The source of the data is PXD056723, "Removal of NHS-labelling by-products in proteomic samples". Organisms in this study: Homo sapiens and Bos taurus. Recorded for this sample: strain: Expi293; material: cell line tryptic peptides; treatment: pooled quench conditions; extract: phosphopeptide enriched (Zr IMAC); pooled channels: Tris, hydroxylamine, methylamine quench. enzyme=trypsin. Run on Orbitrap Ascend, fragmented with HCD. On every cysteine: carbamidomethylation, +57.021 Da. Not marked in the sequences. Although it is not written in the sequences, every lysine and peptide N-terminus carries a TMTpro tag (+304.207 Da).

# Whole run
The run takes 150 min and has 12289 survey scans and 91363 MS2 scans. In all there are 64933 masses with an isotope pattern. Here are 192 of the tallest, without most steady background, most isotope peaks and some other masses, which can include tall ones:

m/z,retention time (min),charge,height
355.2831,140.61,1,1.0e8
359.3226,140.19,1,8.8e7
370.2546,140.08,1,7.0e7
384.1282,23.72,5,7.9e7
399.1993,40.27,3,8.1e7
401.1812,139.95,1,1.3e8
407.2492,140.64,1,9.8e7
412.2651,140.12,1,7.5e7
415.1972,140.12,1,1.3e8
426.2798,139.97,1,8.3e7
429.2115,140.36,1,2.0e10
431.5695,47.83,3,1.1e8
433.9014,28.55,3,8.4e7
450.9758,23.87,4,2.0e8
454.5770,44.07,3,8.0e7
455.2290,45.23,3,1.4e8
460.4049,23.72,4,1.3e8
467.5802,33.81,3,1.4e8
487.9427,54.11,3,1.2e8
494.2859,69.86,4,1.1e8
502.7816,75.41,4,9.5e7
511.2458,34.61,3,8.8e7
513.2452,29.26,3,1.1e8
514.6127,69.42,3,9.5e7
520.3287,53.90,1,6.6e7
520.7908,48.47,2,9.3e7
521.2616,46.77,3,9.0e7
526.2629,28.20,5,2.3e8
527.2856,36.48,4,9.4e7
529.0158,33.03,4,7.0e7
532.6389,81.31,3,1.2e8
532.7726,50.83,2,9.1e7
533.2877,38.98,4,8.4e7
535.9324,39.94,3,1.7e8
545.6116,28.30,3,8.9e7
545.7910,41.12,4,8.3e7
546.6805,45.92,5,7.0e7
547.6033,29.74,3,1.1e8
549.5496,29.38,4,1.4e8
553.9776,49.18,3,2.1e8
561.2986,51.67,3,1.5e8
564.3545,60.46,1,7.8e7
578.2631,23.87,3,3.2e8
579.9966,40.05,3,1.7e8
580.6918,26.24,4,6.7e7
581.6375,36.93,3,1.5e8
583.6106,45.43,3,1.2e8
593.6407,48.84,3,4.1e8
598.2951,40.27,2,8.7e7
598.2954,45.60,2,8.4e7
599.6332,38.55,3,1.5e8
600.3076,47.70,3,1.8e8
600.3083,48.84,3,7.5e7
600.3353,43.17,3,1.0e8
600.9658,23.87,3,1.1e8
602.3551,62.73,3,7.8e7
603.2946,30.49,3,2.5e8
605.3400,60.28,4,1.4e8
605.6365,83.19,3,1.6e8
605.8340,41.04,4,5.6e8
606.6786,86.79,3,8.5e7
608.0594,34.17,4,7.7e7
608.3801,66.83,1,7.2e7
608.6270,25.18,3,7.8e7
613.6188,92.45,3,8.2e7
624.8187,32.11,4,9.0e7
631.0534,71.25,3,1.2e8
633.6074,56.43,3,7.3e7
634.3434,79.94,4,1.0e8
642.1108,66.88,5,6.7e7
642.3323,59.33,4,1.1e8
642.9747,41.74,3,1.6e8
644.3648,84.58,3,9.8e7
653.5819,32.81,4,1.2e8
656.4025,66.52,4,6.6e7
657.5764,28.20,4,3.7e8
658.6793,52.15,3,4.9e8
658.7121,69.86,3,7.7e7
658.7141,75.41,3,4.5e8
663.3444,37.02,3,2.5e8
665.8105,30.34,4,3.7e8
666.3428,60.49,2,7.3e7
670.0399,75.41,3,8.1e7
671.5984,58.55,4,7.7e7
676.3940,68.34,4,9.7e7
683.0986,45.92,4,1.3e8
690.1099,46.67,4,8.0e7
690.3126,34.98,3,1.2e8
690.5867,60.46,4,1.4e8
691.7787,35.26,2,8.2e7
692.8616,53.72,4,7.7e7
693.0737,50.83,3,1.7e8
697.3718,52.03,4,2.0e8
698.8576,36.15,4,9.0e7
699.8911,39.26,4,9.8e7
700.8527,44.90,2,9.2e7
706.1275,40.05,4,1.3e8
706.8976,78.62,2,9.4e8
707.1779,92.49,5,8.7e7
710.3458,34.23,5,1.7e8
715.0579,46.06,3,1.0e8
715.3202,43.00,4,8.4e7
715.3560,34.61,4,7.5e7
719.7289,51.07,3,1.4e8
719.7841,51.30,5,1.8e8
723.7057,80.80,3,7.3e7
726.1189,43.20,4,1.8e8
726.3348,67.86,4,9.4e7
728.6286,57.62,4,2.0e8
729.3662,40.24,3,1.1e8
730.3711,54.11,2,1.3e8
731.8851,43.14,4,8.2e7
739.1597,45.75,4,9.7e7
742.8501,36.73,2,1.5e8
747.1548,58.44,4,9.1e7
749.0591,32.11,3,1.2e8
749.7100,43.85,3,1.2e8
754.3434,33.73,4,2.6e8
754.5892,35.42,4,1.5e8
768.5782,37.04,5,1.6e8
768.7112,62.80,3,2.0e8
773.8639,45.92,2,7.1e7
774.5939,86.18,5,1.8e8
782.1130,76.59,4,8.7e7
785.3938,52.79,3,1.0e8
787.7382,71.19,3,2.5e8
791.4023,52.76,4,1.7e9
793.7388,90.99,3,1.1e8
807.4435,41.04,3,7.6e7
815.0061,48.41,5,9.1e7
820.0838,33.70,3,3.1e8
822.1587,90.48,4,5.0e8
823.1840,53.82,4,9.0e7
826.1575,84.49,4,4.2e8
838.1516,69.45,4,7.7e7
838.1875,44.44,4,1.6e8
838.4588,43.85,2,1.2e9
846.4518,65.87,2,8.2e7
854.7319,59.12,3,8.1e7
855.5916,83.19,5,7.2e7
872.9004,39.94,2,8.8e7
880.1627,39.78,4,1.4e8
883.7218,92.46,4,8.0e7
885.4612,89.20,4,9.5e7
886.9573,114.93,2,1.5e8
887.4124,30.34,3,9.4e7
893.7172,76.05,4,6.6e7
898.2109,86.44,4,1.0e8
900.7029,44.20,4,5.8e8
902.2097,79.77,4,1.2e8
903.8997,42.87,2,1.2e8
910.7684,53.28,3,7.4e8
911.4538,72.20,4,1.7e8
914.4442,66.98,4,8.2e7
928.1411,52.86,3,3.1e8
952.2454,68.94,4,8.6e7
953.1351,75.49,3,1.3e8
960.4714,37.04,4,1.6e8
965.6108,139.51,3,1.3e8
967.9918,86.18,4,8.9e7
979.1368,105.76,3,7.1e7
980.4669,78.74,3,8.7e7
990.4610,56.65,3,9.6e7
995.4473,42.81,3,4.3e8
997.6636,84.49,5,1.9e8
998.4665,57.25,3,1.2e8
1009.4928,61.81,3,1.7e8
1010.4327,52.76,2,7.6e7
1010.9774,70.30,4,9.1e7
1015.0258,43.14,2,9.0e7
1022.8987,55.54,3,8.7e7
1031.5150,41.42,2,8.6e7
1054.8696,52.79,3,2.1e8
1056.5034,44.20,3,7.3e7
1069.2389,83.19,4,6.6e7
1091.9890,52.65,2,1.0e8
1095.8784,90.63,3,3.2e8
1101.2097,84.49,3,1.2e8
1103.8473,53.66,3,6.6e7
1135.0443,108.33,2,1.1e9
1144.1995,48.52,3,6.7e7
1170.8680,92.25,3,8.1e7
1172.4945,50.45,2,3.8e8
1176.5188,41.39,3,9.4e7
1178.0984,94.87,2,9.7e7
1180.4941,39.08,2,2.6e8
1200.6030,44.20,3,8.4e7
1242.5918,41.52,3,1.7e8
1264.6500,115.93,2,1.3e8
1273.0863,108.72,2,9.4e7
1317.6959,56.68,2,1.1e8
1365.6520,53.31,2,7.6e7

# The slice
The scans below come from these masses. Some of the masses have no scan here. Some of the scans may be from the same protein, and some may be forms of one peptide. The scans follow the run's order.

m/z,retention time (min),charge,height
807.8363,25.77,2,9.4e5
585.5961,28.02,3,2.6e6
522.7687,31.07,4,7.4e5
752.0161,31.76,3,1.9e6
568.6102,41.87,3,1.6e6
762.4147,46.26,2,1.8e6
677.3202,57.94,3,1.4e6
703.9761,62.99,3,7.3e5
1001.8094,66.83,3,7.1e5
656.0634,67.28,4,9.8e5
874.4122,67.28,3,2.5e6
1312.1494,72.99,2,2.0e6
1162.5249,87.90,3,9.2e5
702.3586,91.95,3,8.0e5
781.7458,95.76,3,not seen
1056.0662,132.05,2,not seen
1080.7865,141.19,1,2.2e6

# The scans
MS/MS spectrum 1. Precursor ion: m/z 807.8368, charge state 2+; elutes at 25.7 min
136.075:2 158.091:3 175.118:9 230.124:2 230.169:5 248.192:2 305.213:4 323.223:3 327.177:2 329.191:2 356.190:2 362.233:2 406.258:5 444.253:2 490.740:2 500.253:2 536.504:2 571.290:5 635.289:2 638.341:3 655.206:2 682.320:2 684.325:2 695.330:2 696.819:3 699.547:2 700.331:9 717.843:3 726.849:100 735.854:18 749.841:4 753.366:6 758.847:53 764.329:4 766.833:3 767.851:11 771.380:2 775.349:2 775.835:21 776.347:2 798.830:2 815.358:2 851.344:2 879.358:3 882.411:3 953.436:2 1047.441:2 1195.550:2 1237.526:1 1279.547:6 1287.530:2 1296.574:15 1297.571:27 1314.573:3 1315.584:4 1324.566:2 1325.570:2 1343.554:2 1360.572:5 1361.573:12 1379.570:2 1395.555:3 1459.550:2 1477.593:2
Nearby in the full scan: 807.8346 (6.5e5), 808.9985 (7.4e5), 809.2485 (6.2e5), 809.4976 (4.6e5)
Peak annotations: {"y1": 175.12, "y5": 635.29, "y6": 764.33, "y7": 879.36, "b1": 406.26, "b4": 851.34, "y1-NH3": 158.09, "y4-CH4SO": 500.25, "y5-CH4SO": 571.29, "y6-CH4SO": 700.33, "y7-CH4SO": 815.36, "b3-H3PO4": 638.34, "b4-H3PO4": 753.37, "b5-H3PO4": 882.41, "b6-H3PO4": 953.44, "b8-H3PO4": 1195.55, "p-H3PO4++": 758.85, "p-CH4SO++": 775.84, "p-H2O++": 798.83, "Imm-Y": 136.08, "whole tag": 305.21}
Suggested sequence: TYS[Phospho]DEANQM[Oxidation]R (firm)
Protein: Rab11 family-interacting protein 5 (RAB11FIP5, Q9BXF6)

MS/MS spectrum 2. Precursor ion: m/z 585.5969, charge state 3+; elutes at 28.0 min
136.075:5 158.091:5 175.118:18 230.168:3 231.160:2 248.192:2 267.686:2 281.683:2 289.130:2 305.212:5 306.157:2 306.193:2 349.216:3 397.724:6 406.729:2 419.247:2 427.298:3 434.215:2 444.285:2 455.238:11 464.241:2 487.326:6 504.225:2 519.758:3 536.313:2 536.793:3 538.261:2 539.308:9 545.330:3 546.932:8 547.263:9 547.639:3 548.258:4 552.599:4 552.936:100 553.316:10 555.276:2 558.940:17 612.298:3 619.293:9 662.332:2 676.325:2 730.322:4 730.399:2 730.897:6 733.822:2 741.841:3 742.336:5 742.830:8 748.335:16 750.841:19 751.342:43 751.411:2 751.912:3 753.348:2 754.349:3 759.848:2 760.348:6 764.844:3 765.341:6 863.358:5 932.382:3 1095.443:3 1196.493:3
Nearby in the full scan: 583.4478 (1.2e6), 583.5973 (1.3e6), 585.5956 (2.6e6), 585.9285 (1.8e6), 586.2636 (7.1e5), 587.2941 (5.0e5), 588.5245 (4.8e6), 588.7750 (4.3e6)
Peak annotations: {"y1": 175.12, "y2": 306.16, "y3": 434.22, "y4": 548.26, "y5": 619.29, "y6": 748.34, "y7": 863.36, "b1++": 231.16, "b2++": 281.68, "b5++": 504.23, "y1-NH3": 158.09, "y2-NH3": 289.13, "y6-H2O": 730.32, "y8-H3PO4": 932.38, "y9-H3PO4": 1095.44, "y10-H3PO4": 1196.49, "b2-NH3": 545.33, "b4-H3PO4++": 397.72, "b5-H3PO4++": 455.24, "b6-H3PO4++": 519.76, "b7-H3PO4++": 555.28, "b8-H3PO4++": 612.30, "b9-H3PO4++": 676.33, "b10-H3PO4++": 741.84, "p-H3PO4+++": 552.94, "Imm-Y": 136.08, "whole tag": 305.21}
Suggested sequence: RTYS[Phospho]DEANQMR (firm)
Protein: Rab11 family-interacting protein 5 (RAB11FIP5, Q9BXF6)

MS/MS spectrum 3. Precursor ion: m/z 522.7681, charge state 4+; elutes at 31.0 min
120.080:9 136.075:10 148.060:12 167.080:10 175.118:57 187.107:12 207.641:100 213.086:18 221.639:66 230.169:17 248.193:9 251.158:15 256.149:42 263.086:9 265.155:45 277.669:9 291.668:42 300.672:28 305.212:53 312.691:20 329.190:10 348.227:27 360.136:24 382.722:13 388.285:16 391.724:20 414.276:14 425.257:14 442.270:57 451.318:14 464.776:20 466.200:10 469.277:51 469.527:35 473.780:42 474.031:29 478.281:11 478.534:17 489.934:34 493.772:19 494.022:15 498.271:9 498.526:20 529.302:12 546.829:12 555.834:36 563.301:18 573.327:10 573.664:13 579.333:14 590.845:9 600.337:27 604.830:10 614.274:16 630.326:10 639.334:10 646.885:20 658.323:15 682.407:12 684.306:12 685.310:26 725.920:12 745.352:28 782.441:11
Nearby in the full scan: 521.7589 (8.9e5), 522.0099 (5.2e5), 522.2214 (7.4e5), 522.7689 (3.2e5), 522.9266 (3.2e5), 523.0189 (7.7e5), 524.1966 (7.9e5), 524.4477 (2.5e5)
Peak annotations: {"y1": 175.12, "y3": 425.26, "b1": 442.27, "b1++": 221.64, "b2": 529.30, "b2++": 265.16, "b3": 600.34, "b3++": 300.67, "y7-H3PO4++": 555.83, "y8-H3PO4++": 639.33, "b2-H2O++": 256.15, "b3-H2O++": 291.67, "b5-H3PO4": 782.44, "b5-H3PO4++": 391.72, "a1": 414.28, "p-H3PO4++++": 498.27, "whole tag": 305.21, "p-H3PO4++++ 13C": 498.53}
Suggested sequence: HSAIS[Phospho]PKSS[Phospho]LHR (speculative) / HSAIS[Phospho]PKS[Phospho]SLHR (speculative)
Protein: Zinc finger CCCH domain-containing protein 8 (ZC3H8, Q8N5P1), if the peptide is right

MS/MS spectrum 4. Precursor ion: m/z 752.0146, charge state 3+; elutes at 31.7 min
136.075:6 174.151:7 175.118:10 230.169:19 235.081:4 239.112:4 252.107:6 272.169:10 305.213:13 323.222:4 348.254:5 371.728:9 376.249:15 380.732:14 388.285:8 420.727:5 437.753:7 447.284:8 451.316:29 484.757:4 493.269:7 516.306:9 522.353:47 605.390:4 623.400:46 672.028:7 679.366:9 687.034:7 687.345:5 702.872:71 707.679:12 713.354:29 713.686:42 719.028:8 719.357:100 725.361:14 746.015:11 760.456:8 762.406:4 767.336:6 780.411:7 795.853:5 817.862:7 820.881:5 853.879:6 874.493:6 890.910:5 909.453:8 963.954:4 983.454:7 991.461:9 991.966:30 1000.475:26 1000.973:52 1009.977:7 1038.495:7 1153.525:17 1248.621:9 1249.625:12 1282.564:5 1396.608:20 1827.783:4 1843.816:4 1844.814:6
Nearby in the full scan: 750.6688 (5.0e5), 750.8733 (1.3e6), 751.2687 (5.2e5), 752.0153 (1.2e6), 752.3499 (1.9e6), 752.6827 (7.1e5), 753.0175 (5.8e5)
Peak annotations: {"y1": 451.32, "y2": 522.35, "y3": 623.40, "y4": 760.46, "y4++": 380.73, "y5": 874.49, "y5++": 437.75, "y11++": 820.88, "b1": 376.25, "b2": 447.28, "y3-H2O": 605.39, "y4-H2O++": 371.73, "y6-H2O++": 493.27, "y13-H3PO4++": 890.91, "b3-H3PO4": 516.31, "b4-H3PO4": 679.37, "b5-H3PO4": 780.41, "b6-H3PO4": 909.45, "b7-H3PO4": 1038.50, "b8-H3PO4": 1153.53, "b9-H3PO4": 1282.56, "b10-H3PO4": 1396.61, "b11-H3PO4++": 767.34, "b12-H3PO4++": 817.86, "a1": 348.25, "p-H3PO4+++": 719.36, "p-H2O+++": 746.02, "int HT": 239.11, "int NH": 252.11, "Imm-Y": 136.08, "whole tag": 305.21}
Suggested sequence: AAS[Phospho]YTEEDENHTAK (good)
Protein: Desmoglein-2 (DSG2, Q14126)

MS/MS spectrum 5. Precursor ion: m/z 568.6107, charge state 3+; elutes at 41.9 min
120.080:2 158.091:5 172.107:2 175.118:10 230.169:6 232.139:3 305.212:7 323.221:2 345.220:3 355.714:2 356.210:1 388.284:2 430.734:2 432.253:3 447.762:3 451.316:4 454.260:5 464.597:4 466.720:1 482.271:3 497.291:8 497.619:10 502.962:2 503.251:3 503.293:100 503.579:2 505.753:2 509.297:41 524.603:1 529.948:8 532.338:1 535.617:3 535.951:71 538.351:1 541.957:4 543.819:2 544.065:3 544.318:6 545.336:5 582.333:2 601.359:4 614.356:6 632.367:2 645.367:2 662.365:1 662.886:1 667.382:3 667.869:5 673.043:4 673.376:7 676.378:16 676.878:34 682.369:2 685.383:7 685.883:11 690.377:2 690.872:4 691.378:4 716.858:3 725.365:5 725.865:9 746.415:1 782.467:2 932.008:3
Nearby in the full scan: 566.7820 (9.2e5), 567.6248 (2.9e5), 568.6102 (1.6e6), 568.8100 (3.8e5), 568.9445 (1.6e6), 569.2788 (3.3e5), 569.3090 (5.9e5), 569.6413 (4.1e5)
Peak annotations: {"y1": 175.12, "y2": 232.14, "y3": 345.22, "y4": 432.25, "y5": 545.34, "y8++": 503.25, "b2": 532.34, "y1-NH3": 158.09, "y6-H3PO4": 614.36, "y8-H3PO4++": 454.26, "b3-H3PO4": 601.36, "b5-H3PO4++": 447.76, "p-H3PO4+++": 535.95, "whole tag": 305.21}
Suggested sequence: NLS[Phospho]HRS[Phospho]LSIGR (firm)
Protein: CDK5 and ABL1 enzyme substrate 1 (CABLES1, Q8TDN4)

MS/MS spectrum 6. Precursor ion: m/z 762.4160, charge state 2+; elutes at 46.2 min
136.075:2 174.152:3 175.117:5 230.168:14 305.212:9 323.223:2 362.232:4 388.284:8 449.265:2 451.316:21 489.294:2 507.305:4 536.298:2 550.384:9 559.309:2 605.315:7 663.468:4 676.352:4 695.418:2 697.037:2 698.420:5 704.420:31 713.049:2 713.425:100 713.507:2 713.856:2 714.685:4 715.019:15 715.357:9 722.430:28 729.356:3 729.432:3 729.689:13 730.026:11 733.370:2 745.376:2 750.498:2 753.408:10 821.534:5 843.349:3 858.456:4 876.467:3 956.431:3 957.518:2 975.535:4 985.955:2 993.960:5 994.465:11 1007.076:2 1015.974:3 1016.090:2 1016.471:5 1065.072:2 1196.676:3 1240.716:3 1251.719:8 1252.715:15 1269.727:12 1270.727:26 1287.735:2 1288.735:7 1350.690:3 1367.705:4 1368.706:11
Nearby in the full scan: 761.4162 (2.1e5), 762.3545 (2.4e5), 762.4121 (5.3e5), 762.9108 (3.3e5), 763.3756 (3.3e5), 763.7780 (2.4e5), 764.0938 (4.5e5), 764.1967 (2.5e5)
Peak annotations: {"y1": 451.32, "y2": 550.38, "y3": 663.47, "y4": 750.50, "y5": 821.53, "b1": 362.23, "b2": 449.27, "b3": 536.30, "y7-H3PO4++": 489.29, "b4-H3PO4": 605.32, "b5-H3PO4": 676.35, "b6-H2O": 843.35, "b7-H3PO4": 876.47, "b7-H2O": 956.43, "b8-H3PO4": 975.54, "p-H3PO4++": 713.43, "p-H2O++": 753.41, "whole tag": 305.21}
Suggested sequence: GSSS[Phospho]ASIVK (good)
Protein: Desmoglein-2 (DSG2, Q14126)

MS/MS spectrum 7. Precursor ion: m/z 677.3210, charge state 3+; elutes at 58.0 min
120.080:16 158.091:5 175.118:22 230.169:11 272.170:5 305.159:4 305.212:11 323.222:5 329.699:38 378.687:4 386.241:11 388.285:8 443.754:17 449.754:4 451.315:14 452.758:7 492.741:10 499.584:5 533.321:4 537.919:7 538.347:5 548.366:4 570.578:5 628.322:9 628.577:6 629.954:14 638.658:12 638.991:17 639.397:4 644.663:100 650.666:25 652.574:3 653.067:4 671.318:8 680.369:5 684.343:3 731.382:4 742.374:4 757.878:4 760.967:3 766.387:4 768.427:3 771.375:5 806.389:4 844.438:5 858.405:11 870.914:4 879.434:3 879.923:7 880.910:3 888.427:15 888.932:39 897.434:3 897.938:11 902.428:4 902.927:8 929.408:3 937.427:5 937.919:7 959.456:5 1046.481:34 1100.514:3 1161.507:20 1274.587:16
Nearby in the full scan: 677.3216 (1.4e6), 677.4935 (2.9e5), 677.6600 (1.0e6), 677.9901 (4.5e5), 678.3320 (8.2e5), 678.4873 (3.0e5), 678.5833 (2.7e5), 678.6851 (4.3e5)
Peak annotations: {"y1": 175.12, "y5": 684.34, "y6": 771.38, "y7": 858.41, "y8": 959.46, "y9": 1046.48, "y10": 1161.51, "y11": 1274.59, "b3++": 378.69, "b5++": 492.74, "y1-NH3": 158.09, "y2-NH3": 305.16, "b3-H3PO4++": 329.70, "b4-H3PO4++": 386.24, "b5-H3PO4++": 443.75, "b13-H3PO4++": 879.43, "p-H3PO4+++": 644.66, "p-H2O+++": 671.32, "Imm-F": 120.08, "whole tag": 305.21}
Suggested sequence: RNT[Phospho]IDSTSSFSQFR (firm)
Protein: CDK5 and ABL1 enzyme substrate 1 (CABLES1, Q8TDN4)

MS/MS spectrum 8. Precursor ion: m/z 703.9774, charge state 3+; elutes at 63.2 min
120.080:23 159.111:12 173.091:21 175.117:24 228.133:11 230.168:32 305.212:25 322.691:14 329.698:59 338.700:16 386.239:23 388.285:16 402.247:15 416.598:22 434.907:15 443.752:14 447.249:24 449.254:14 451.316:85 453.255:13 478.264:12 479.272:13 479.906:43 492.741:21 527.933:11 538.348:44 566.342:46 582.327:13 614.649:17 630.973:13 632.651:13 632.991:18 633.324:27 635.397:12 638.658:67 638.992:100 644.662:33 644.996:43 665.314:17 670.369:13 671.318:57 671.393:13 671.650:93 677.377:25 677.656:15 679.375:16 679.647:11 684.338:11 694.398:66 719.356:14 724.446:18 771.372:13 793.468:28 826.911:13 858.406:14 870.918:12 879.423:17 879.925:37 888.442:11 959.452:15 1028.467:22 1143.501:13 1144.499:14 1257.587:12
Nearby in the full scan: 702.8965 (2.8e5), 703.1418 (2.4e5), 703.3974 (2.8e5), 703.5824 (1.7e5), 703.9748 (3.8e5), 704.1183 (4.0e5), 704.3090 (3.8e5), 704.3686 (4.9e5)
Compared with scan 7, this peptide measures about 79.97 Da heavier. Shared peaks include scan 7's b5++, y1, y5, y6, y7 and y8.
Peak annotations: {"y1": 175.12, "y5": 684.34, "y6": 771.37, "y7": 858.41, "y8": 959.45, "b5++": 492.74, "y9-H3PO4": 1028.47, "y10-H3PO4": 1143.50, "b3-H3PO4++": 329.70, "b4-H3PO4++": 386.24, "b5-H3PO4++": 443.75, "p-H3PO4+++": 671.32, "Imm-F": 120.08, "whole tag": 305.21, "p-H3PO4+++ 13C": 671.65, "y10-H3PO4 13C": 1144.50}
Suggested sequence: RNT[Phospho]IDS[Phospho]TSSFSQFR (good)
Protein: CDK5 and ABL1 enzyme substrate 1 (CABLES1, Q8TDN4)

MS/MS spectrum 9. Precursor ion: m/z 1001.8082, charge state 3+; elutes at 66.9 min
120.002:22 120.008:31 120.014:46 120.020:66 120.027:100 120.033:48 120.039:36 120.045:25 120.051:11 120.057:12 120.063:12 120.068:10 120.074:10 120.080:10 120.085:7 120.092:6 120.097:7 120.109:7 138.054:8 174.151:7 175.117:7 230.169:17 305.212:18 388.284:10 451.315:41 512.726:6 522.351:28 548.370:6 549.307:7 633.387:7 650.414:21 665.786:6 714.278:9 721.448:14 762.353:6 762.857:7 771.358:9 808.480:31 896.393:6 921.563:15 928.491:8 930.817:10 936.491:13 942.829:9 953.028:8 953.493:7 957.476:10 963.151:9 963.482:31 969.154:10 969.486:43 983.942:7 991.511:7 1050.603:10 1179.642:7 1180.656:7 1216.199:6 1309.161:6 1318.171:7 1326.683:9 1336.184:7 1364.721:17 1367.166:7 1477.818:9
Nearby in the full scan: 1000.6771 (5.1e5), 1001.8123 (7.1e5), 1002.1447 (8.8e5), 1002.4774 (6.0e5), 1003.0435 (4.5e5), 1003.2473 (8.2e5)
Peak annotations: {"y1": 451.32, "y2": 522.35, "y3": 650.41, "y4": 721.45, "y5": 808.48, "y6": 921.56, "y7": 1050.60, "y8": 1179.64, "y10": 1364.72, "y11": 1477.82, "b10++": 714.28, "y3-NH3": 633.39, "y15-H2O++": 963.48, "b12-H3PO4++": 771.36, "p-H3PO4+++": 969.15, "whole tag": 305.21}
Suggested sequence: GSRSNSS[Phospho]S[Phospho]EAVLGQEELSAQAK (speculative) / GSRSNS[Phospho]S[Phospho]SEAVLGQEELSAQAK (speculative) / GSRSNS[Phospho]SS[Phospho]EAVLGQEELSAQAK (speculative) / GS[Phospho]RSNSSS[Phospho]EAVLGQEELSAQAK (speculative)
Protein: Rab11 family-interacting protein 5 (RAB11FIP5, Q9BXF6), if the peptide is right

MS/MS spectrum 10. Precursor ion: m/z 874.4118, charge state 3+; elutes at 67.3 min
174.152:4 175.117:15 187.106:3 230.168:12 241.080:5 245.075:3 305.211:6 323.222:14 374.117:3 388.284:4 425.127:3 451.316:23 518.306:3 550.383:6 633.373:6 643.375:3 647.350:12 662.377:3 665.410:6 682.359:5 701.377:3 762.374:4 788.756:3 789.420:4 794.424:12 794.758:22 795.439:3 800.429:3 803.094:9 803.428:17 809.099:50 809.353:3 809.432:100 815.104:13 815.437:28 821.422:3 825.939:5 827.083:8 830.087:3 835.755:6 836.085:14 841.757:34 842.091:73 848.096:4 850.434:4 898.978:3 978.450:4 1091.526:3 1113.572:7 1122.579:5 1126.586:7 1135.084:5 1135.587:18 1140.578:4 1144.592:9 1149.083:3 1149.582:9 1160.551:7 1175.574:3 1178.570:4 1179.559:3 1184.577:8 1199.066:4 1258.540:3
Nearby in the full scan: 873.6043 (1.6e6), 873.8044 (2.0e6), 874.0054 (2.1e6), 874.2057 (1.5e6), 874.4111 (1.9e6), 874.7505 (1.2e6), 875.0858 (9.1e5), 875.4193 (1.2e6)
Peak annotations: {"y1": 175.12, "y4": 518.31, "y5": 647.35, "y6": 762.37, "y8": 978.45, "y9": 1091.53, "b6++": 682.36, "y10-H3PO4": 1160.55, "b6-H3PO4++": 633.37, "p-H3PO4+++": 841.76, "whole tag": 305.21, "p-H3PO4+++ 13C": 842.09}
Suggested sequence: S[Phospho]TSRKDS[Phospho]ISEDEMVLR (tentative) / STS[Phospho]RKDS[Phospho]ISEDEMVLR (speculative) / ST[Phospho]SRKDS[Phospho]ISEDEMVLR (speculative)
Protein: WD and tetratricopeptide repeats protein 1 (WDTC1, Q8N5D0)

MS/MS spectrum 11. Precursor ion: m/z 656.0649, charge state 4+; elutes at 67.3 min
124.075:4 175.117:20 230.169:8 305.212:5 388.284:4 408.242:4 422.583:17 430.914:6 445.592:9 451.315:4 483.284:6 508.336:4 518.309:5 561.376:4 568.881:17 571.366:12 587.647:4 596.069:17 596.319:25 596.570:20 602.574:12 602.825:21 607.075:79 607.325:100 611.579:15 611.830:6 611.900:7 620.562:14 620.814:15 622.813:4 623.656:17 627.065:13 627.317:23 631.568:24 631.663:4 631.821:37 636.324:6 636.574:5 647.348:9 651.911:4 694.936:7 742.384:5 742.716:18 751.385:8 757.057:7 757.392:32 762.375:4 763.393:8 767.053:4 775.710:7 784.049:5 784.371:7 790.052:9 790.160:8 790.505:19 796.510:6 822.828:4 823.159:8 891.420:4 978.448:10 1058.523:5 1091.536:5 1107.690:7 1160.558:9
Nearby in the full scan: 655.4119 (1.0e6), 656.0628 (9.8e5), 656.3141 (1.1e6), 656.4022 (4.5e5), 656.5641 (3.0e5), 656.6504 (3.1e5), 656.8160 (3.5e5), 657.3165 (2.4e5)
Peak annotations: {"y1": 175.12, "y4": 518.31, "y5": 647.35, "y6": 762.38, "y7": 891.42, "y8": 978.45, "y9": 1091.54, "y10-H3PO4": 1160.56, "p-H3PO4++++": 631.57, "whole tag": 305.21, "p-H3PO4++++ 13C": 631.82}
Suggested sequence: S[Phospho]TSRKDS[Phospho]ISEDEMVLR (tentative) / STS[Phospho]RKDS[Phospho]ISEDEMVLR (speculative) / ST[Phospho]SRKDS[Phospho]ISEDEMVLR (speculative) / S[Phospho]TS[Phospho]RKDSISEDEMVLR (speculative)
Protein: WD and tetratricopeptide repeats protein 1 (WDTC1, Q8N5D0)

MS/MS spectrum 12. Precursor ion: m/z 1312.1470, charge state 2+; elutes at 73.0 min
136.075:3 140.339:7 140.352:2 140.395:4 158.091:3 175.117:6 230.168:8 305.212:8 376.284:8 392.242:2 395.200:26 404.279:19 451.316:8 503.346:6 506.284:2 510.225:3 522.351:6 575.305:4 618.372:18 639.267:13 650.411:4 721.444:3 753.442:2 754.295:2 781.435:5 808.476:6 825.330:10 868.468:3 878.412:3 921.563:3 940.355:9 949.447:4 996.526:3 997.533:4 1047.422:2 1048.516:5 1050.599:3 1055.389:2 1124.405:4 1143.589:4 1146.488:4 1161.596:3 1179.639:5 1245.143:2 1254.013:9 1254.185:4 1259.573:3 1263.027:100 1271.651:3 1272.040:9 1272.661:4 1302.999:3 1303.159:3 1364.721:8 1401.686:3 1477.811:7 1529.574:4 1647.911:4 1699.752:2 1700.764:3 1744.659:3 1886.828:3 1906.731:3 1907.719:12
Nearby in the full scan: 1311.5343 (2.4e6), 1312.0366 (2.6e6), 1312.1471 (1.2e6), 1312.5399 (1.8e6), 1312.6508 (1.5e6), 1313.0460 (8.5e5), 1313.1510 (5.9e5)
Peak annotations: {"y1": 451.32, "y2": 522.35, "y3": 650.41, "y4": 721.44, "y5": 808.48, "y6": 921.56, "y7": 1050.60, "y8": 1179.64, "y10": 1364.72, "y11": 1477.81, "y13": 1647.91, "b1": 392.24, "b2": 506.28, "b7": 1047.42, "b8": 1146.49, "b9": 1259.57, "b3-H3PO4": 575.31, "b6-H3PO4": 878.41, "b7-H3PO4": 949.45, "b8-H3PO4": 1048.52, "b9-H3PO4": 1161.60, "whole tag": 305.21}
Suggested sequence: SNS[Phospho]SSEAVLGQEELSAQAK (fair) / SNSS[Phospho]SEAVLGQEELSAQAK (speculative) / SNSSS[Phospho]EAVLGQEELSAQAK (speculative)
Protein: Rab11 family-interacting protein 5 (RAB11FIP5, Q9BXF6)

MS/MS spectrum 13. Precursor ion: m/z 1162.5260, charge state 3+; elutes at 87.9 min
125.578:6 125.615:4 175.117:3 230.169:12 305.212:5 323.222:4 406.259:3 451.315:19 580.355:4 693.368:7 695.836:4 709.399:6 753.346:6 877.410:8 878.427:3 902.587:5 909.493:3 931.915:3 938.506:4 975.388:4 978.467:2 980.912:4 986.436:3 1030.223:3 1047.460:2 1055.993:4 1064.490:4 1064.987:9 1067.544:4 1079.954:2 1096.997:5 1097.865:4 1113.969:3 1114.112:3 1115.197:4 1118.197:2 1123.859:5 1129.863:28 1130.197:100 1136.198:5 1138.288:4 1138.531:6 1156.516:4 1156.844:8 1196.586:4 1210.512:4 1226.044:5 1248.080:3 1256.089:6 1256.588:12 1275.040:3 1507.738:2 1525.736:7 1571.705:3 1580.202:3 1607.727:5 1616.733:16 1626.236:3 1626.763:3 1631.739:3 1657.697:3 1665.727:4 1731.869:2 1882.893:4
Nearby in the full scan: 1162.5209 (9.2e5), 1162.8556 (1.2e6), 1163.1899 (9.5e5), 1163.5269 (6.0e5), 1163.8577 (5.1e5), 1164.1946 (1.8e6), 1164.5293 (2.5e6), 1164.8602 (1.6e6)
Peak annotations: {"y1": 451.32, "y2": 580.36, "y3": 709.40, "y5": 938.51, "y6": 1067.54, "y7": 1196.59, "y10": 1525.74, "y13": 1882.89, "y18++": 1256.09, "b1": 406.26, "b4": 693.37, "b6": 975.39, "b14++": 980.91, "y10-H2O": 1507.74, "b6-H3PO4": 877.41, "b10-H3PO4++": 695.84, "b11-H3PO4++": 753.35, "b14-H3PO4++": 931.92, "p-H3PO4+++": 1129.86, "p-H2O+++": 1156.52, "p-NH3+++": 1156.84, "whole tag": 305.21, "p-H3PO4+++ 13C": 1130.20, "y18++ 13C": 1256.59}
Suggested sequence: TATDS[Phospho]DERIDDEIDTEVEETQEEK (good)
Protein: Zinc finger CCCH domain-containing protein 8 (ZC3H8, Q8N5P1)

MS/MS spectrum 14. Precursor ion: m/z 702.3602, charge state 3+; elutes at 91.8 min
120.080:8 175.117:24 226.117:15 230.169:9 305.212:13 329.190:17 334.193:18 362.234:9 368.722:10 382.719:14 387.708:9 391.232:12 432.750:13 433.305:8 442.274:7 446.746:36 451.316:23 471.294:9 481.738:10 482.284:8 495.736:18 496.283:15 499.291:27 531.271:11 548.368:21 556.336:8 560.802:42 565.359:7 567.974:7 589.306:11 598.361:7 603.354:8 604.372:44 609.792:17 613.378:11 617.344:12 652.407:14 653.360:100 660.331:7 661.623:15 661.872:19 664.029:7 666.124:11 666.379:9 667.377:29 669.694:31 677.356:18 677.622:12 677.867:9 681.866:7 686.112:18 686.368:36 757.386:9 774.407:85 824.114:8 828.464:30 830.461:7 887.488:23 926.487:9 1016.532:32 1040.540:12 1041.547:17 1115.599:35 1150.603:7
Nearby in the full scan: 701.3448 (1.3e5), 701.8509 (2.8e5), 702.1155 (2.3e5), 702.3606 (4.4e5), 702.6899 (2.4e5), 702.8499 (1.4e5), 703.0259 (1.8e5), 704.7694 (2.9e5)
Peak annotations: {"y1": 175.12, "y5": 677.36, "y6": 774.41, "y6++": 387.71, "y7": 887.49, "y8": 1016.53, "y9": 1115.60, "b1": 362.23, "b2": 499.29, "b3": 598.36, "b6++": 495.74, "b8++": 609.79, "y5-NH3": 660.33, "y6-NH3": 757.39, "b4-H3PO4": 667.38, "b4-H3PO4++": 334.19, "b5-H3PO4++": 382.72, "b6-H3PO4++": 446.75, "b7-H3PO4++": 496.28, "b8-H3PO4++": 560.80, "b9-H3PO4++": 617.34, "a2": 471.29, "p-H3PO4+++": 669.69, "int PQ": 226.12, "whole tag": 305.21}
Suggested sequence: GHVS[Phospho]PQVELPPYLER (firm)
Protein: WD and tetratricopeptide repeats protein 1 (WDTC1, Q8N5D0)

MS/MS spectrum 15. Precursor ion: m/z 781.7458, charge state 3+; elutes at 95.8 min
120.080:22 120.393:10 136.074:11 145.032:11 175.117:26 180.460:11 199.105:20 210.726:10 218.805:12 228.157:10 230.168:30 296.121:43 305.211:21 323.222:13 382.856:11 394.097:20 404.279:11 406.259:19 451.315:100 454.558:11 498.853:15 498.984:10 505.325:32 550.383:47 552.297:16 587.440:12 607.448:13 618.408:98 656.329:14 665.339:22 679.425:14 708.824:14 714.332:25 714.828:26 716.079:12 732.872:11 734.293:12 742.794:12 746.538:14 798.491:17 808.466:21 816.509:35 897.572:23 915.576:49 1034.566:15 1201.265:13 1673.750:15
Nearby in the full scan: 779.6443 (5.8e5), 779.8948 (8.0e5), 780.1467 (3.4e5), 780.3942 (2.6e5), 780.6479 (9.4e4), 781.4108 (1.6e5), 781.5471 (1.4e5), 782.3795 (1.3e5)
Peak annotations: -
Suggested sequence: no confident match

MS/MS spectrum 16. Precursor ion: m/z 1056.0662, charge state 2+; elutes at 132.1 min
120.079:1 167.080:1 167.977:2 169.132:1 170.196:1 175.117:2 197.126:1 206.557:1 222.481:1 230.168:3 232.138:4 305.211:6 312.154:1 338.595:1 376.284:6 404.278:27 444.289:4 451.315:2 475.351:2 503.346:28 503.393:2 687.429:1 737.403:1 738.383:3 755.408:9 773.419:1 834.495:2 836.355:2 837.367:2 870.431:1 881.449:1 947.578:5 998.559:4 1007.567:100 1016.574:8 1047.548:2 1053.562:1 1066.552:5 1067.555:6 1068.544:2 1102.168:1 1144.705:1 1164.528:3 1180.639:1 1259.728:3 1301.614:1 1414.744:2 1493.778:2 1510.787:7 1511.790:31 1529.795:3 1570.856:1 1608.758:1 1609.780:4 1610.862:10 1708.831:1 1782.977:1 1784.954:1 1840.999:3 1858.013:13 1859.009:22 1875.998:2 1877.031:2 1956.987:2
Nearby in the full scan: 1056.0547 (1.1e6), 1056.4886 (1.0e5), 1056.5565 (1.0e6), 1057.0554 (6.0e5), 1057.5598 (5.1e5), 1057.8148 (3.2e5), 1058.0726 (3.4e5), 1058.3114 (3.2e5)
Peak annotations: {"y1": 175.12, "y2": 232.14, "y4": 444.29, "y11": 1164.53, "y15": 1608.76, "b1": 404.28, "b2": 503.35, "b4": 687.43, "b5": 834.50, "b6": 947.58, "y8-H3PO4": 755.41, "y8-NH3": 836.36, "y9-H3PO4": 870.43, "y11-H3PO4": 1066.55, "y15-H3PO4": 1510.79, "a1": 376.28, "a2": 475.35, "p-NH3++": 1047.55, "int PVD": 312.15, "Imm-F": 120.08, "whole tag": 305.21, "y11-H3PO4 13C": 1067.56}
Suggested sequence: VVPSFLPVDQGGS[Phospho]LVGR (good)
Protein: Desmoglein-2 (DSG2, Q14126)

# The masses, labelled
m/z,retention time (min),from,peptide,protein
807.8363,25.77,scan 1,TYS[Phospho]DEANQM[Oxidation]R,RAB11FIP5
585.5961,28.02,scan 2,RTYS[Phospho]DEANQMR,RAB11FIP5
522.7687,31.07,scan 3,HSAIS[Phospho]PKSS[Phospho]LHR (only a guess),"ZC3H8, if the peptide is right"
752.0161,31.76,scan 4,AAS[Phospho]YTEEDENHTAK,DSG2
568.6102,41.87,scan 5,NLS[Phospho]HRS[Phospho]LSIGR,CABLES1
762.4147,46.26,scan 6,GSSS[Phospho]ASIVK,DSG2
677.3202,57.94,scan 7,RNT[Phospho]IDSTSSFSQFR,CABLES1
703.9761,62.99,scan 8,RNT[Phospho]IDS[Phospho]TSSFSQFR,CABLES1
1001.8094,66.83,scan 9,GSRSNSS[Phospho]S[Phospho]EAVLGQEELSAQAK (only a guess),"RAB11FIP5, if the peptide is right"
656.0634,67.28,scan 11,S[Phospho]TSRKDS[Phospho]ISEDEMVLR (site uncertain),WDTC1
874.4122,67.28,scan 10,S[Phospho]TSRKDS[Phospho]ISEDEMVLR (site uncertain),WDTC1
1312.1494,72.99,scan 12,SNS[Phospho]SSEAVLGQEELSAQAK (site uncertain),RAB11FIP5
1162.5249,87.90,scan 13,TATDS[Phospho]DERIDDEIDTEVEETQEEK,ZC3H8
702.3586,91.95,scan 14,GHVS[Phospho]PQVELPPYLER,WDTC1
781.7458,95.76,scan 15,not assigned,-
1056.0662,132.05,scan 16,VVPSFLPVDQGGS[Phospho]LVGR,DSG2
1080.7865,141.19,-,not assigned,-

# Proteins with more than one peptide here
- Scans 1, 2 and 12: 3 peptides of Rab11 family-interacting protein 5 (RAB11FIP5, Q9BXF6). These scans cover residues 304-314 and 393-411 of its 653 residues. Scan 9 may belong here too.
- Scans 4, 6 and 16: 3 peptides of Desmoglein-2 (DSG2, Q14126). These scans cover residues 668-684, 698-706 and 780-793 of its 1118 residues.
- Scans 5, 7 and 8: 2 peptides of CDK5 and ABL1 enzyme substrate 1 (CABLES1, Q8TDN4). These scans cover residues 413-437 of its 633 residues.
- Scans 10, 11 and 14: 2 peptides of WD and tetratricopeptide repeats protein 1 (WDTC1, Q8N5D0). These scans cover residues 350-364 and 505-520 of its 677 residues.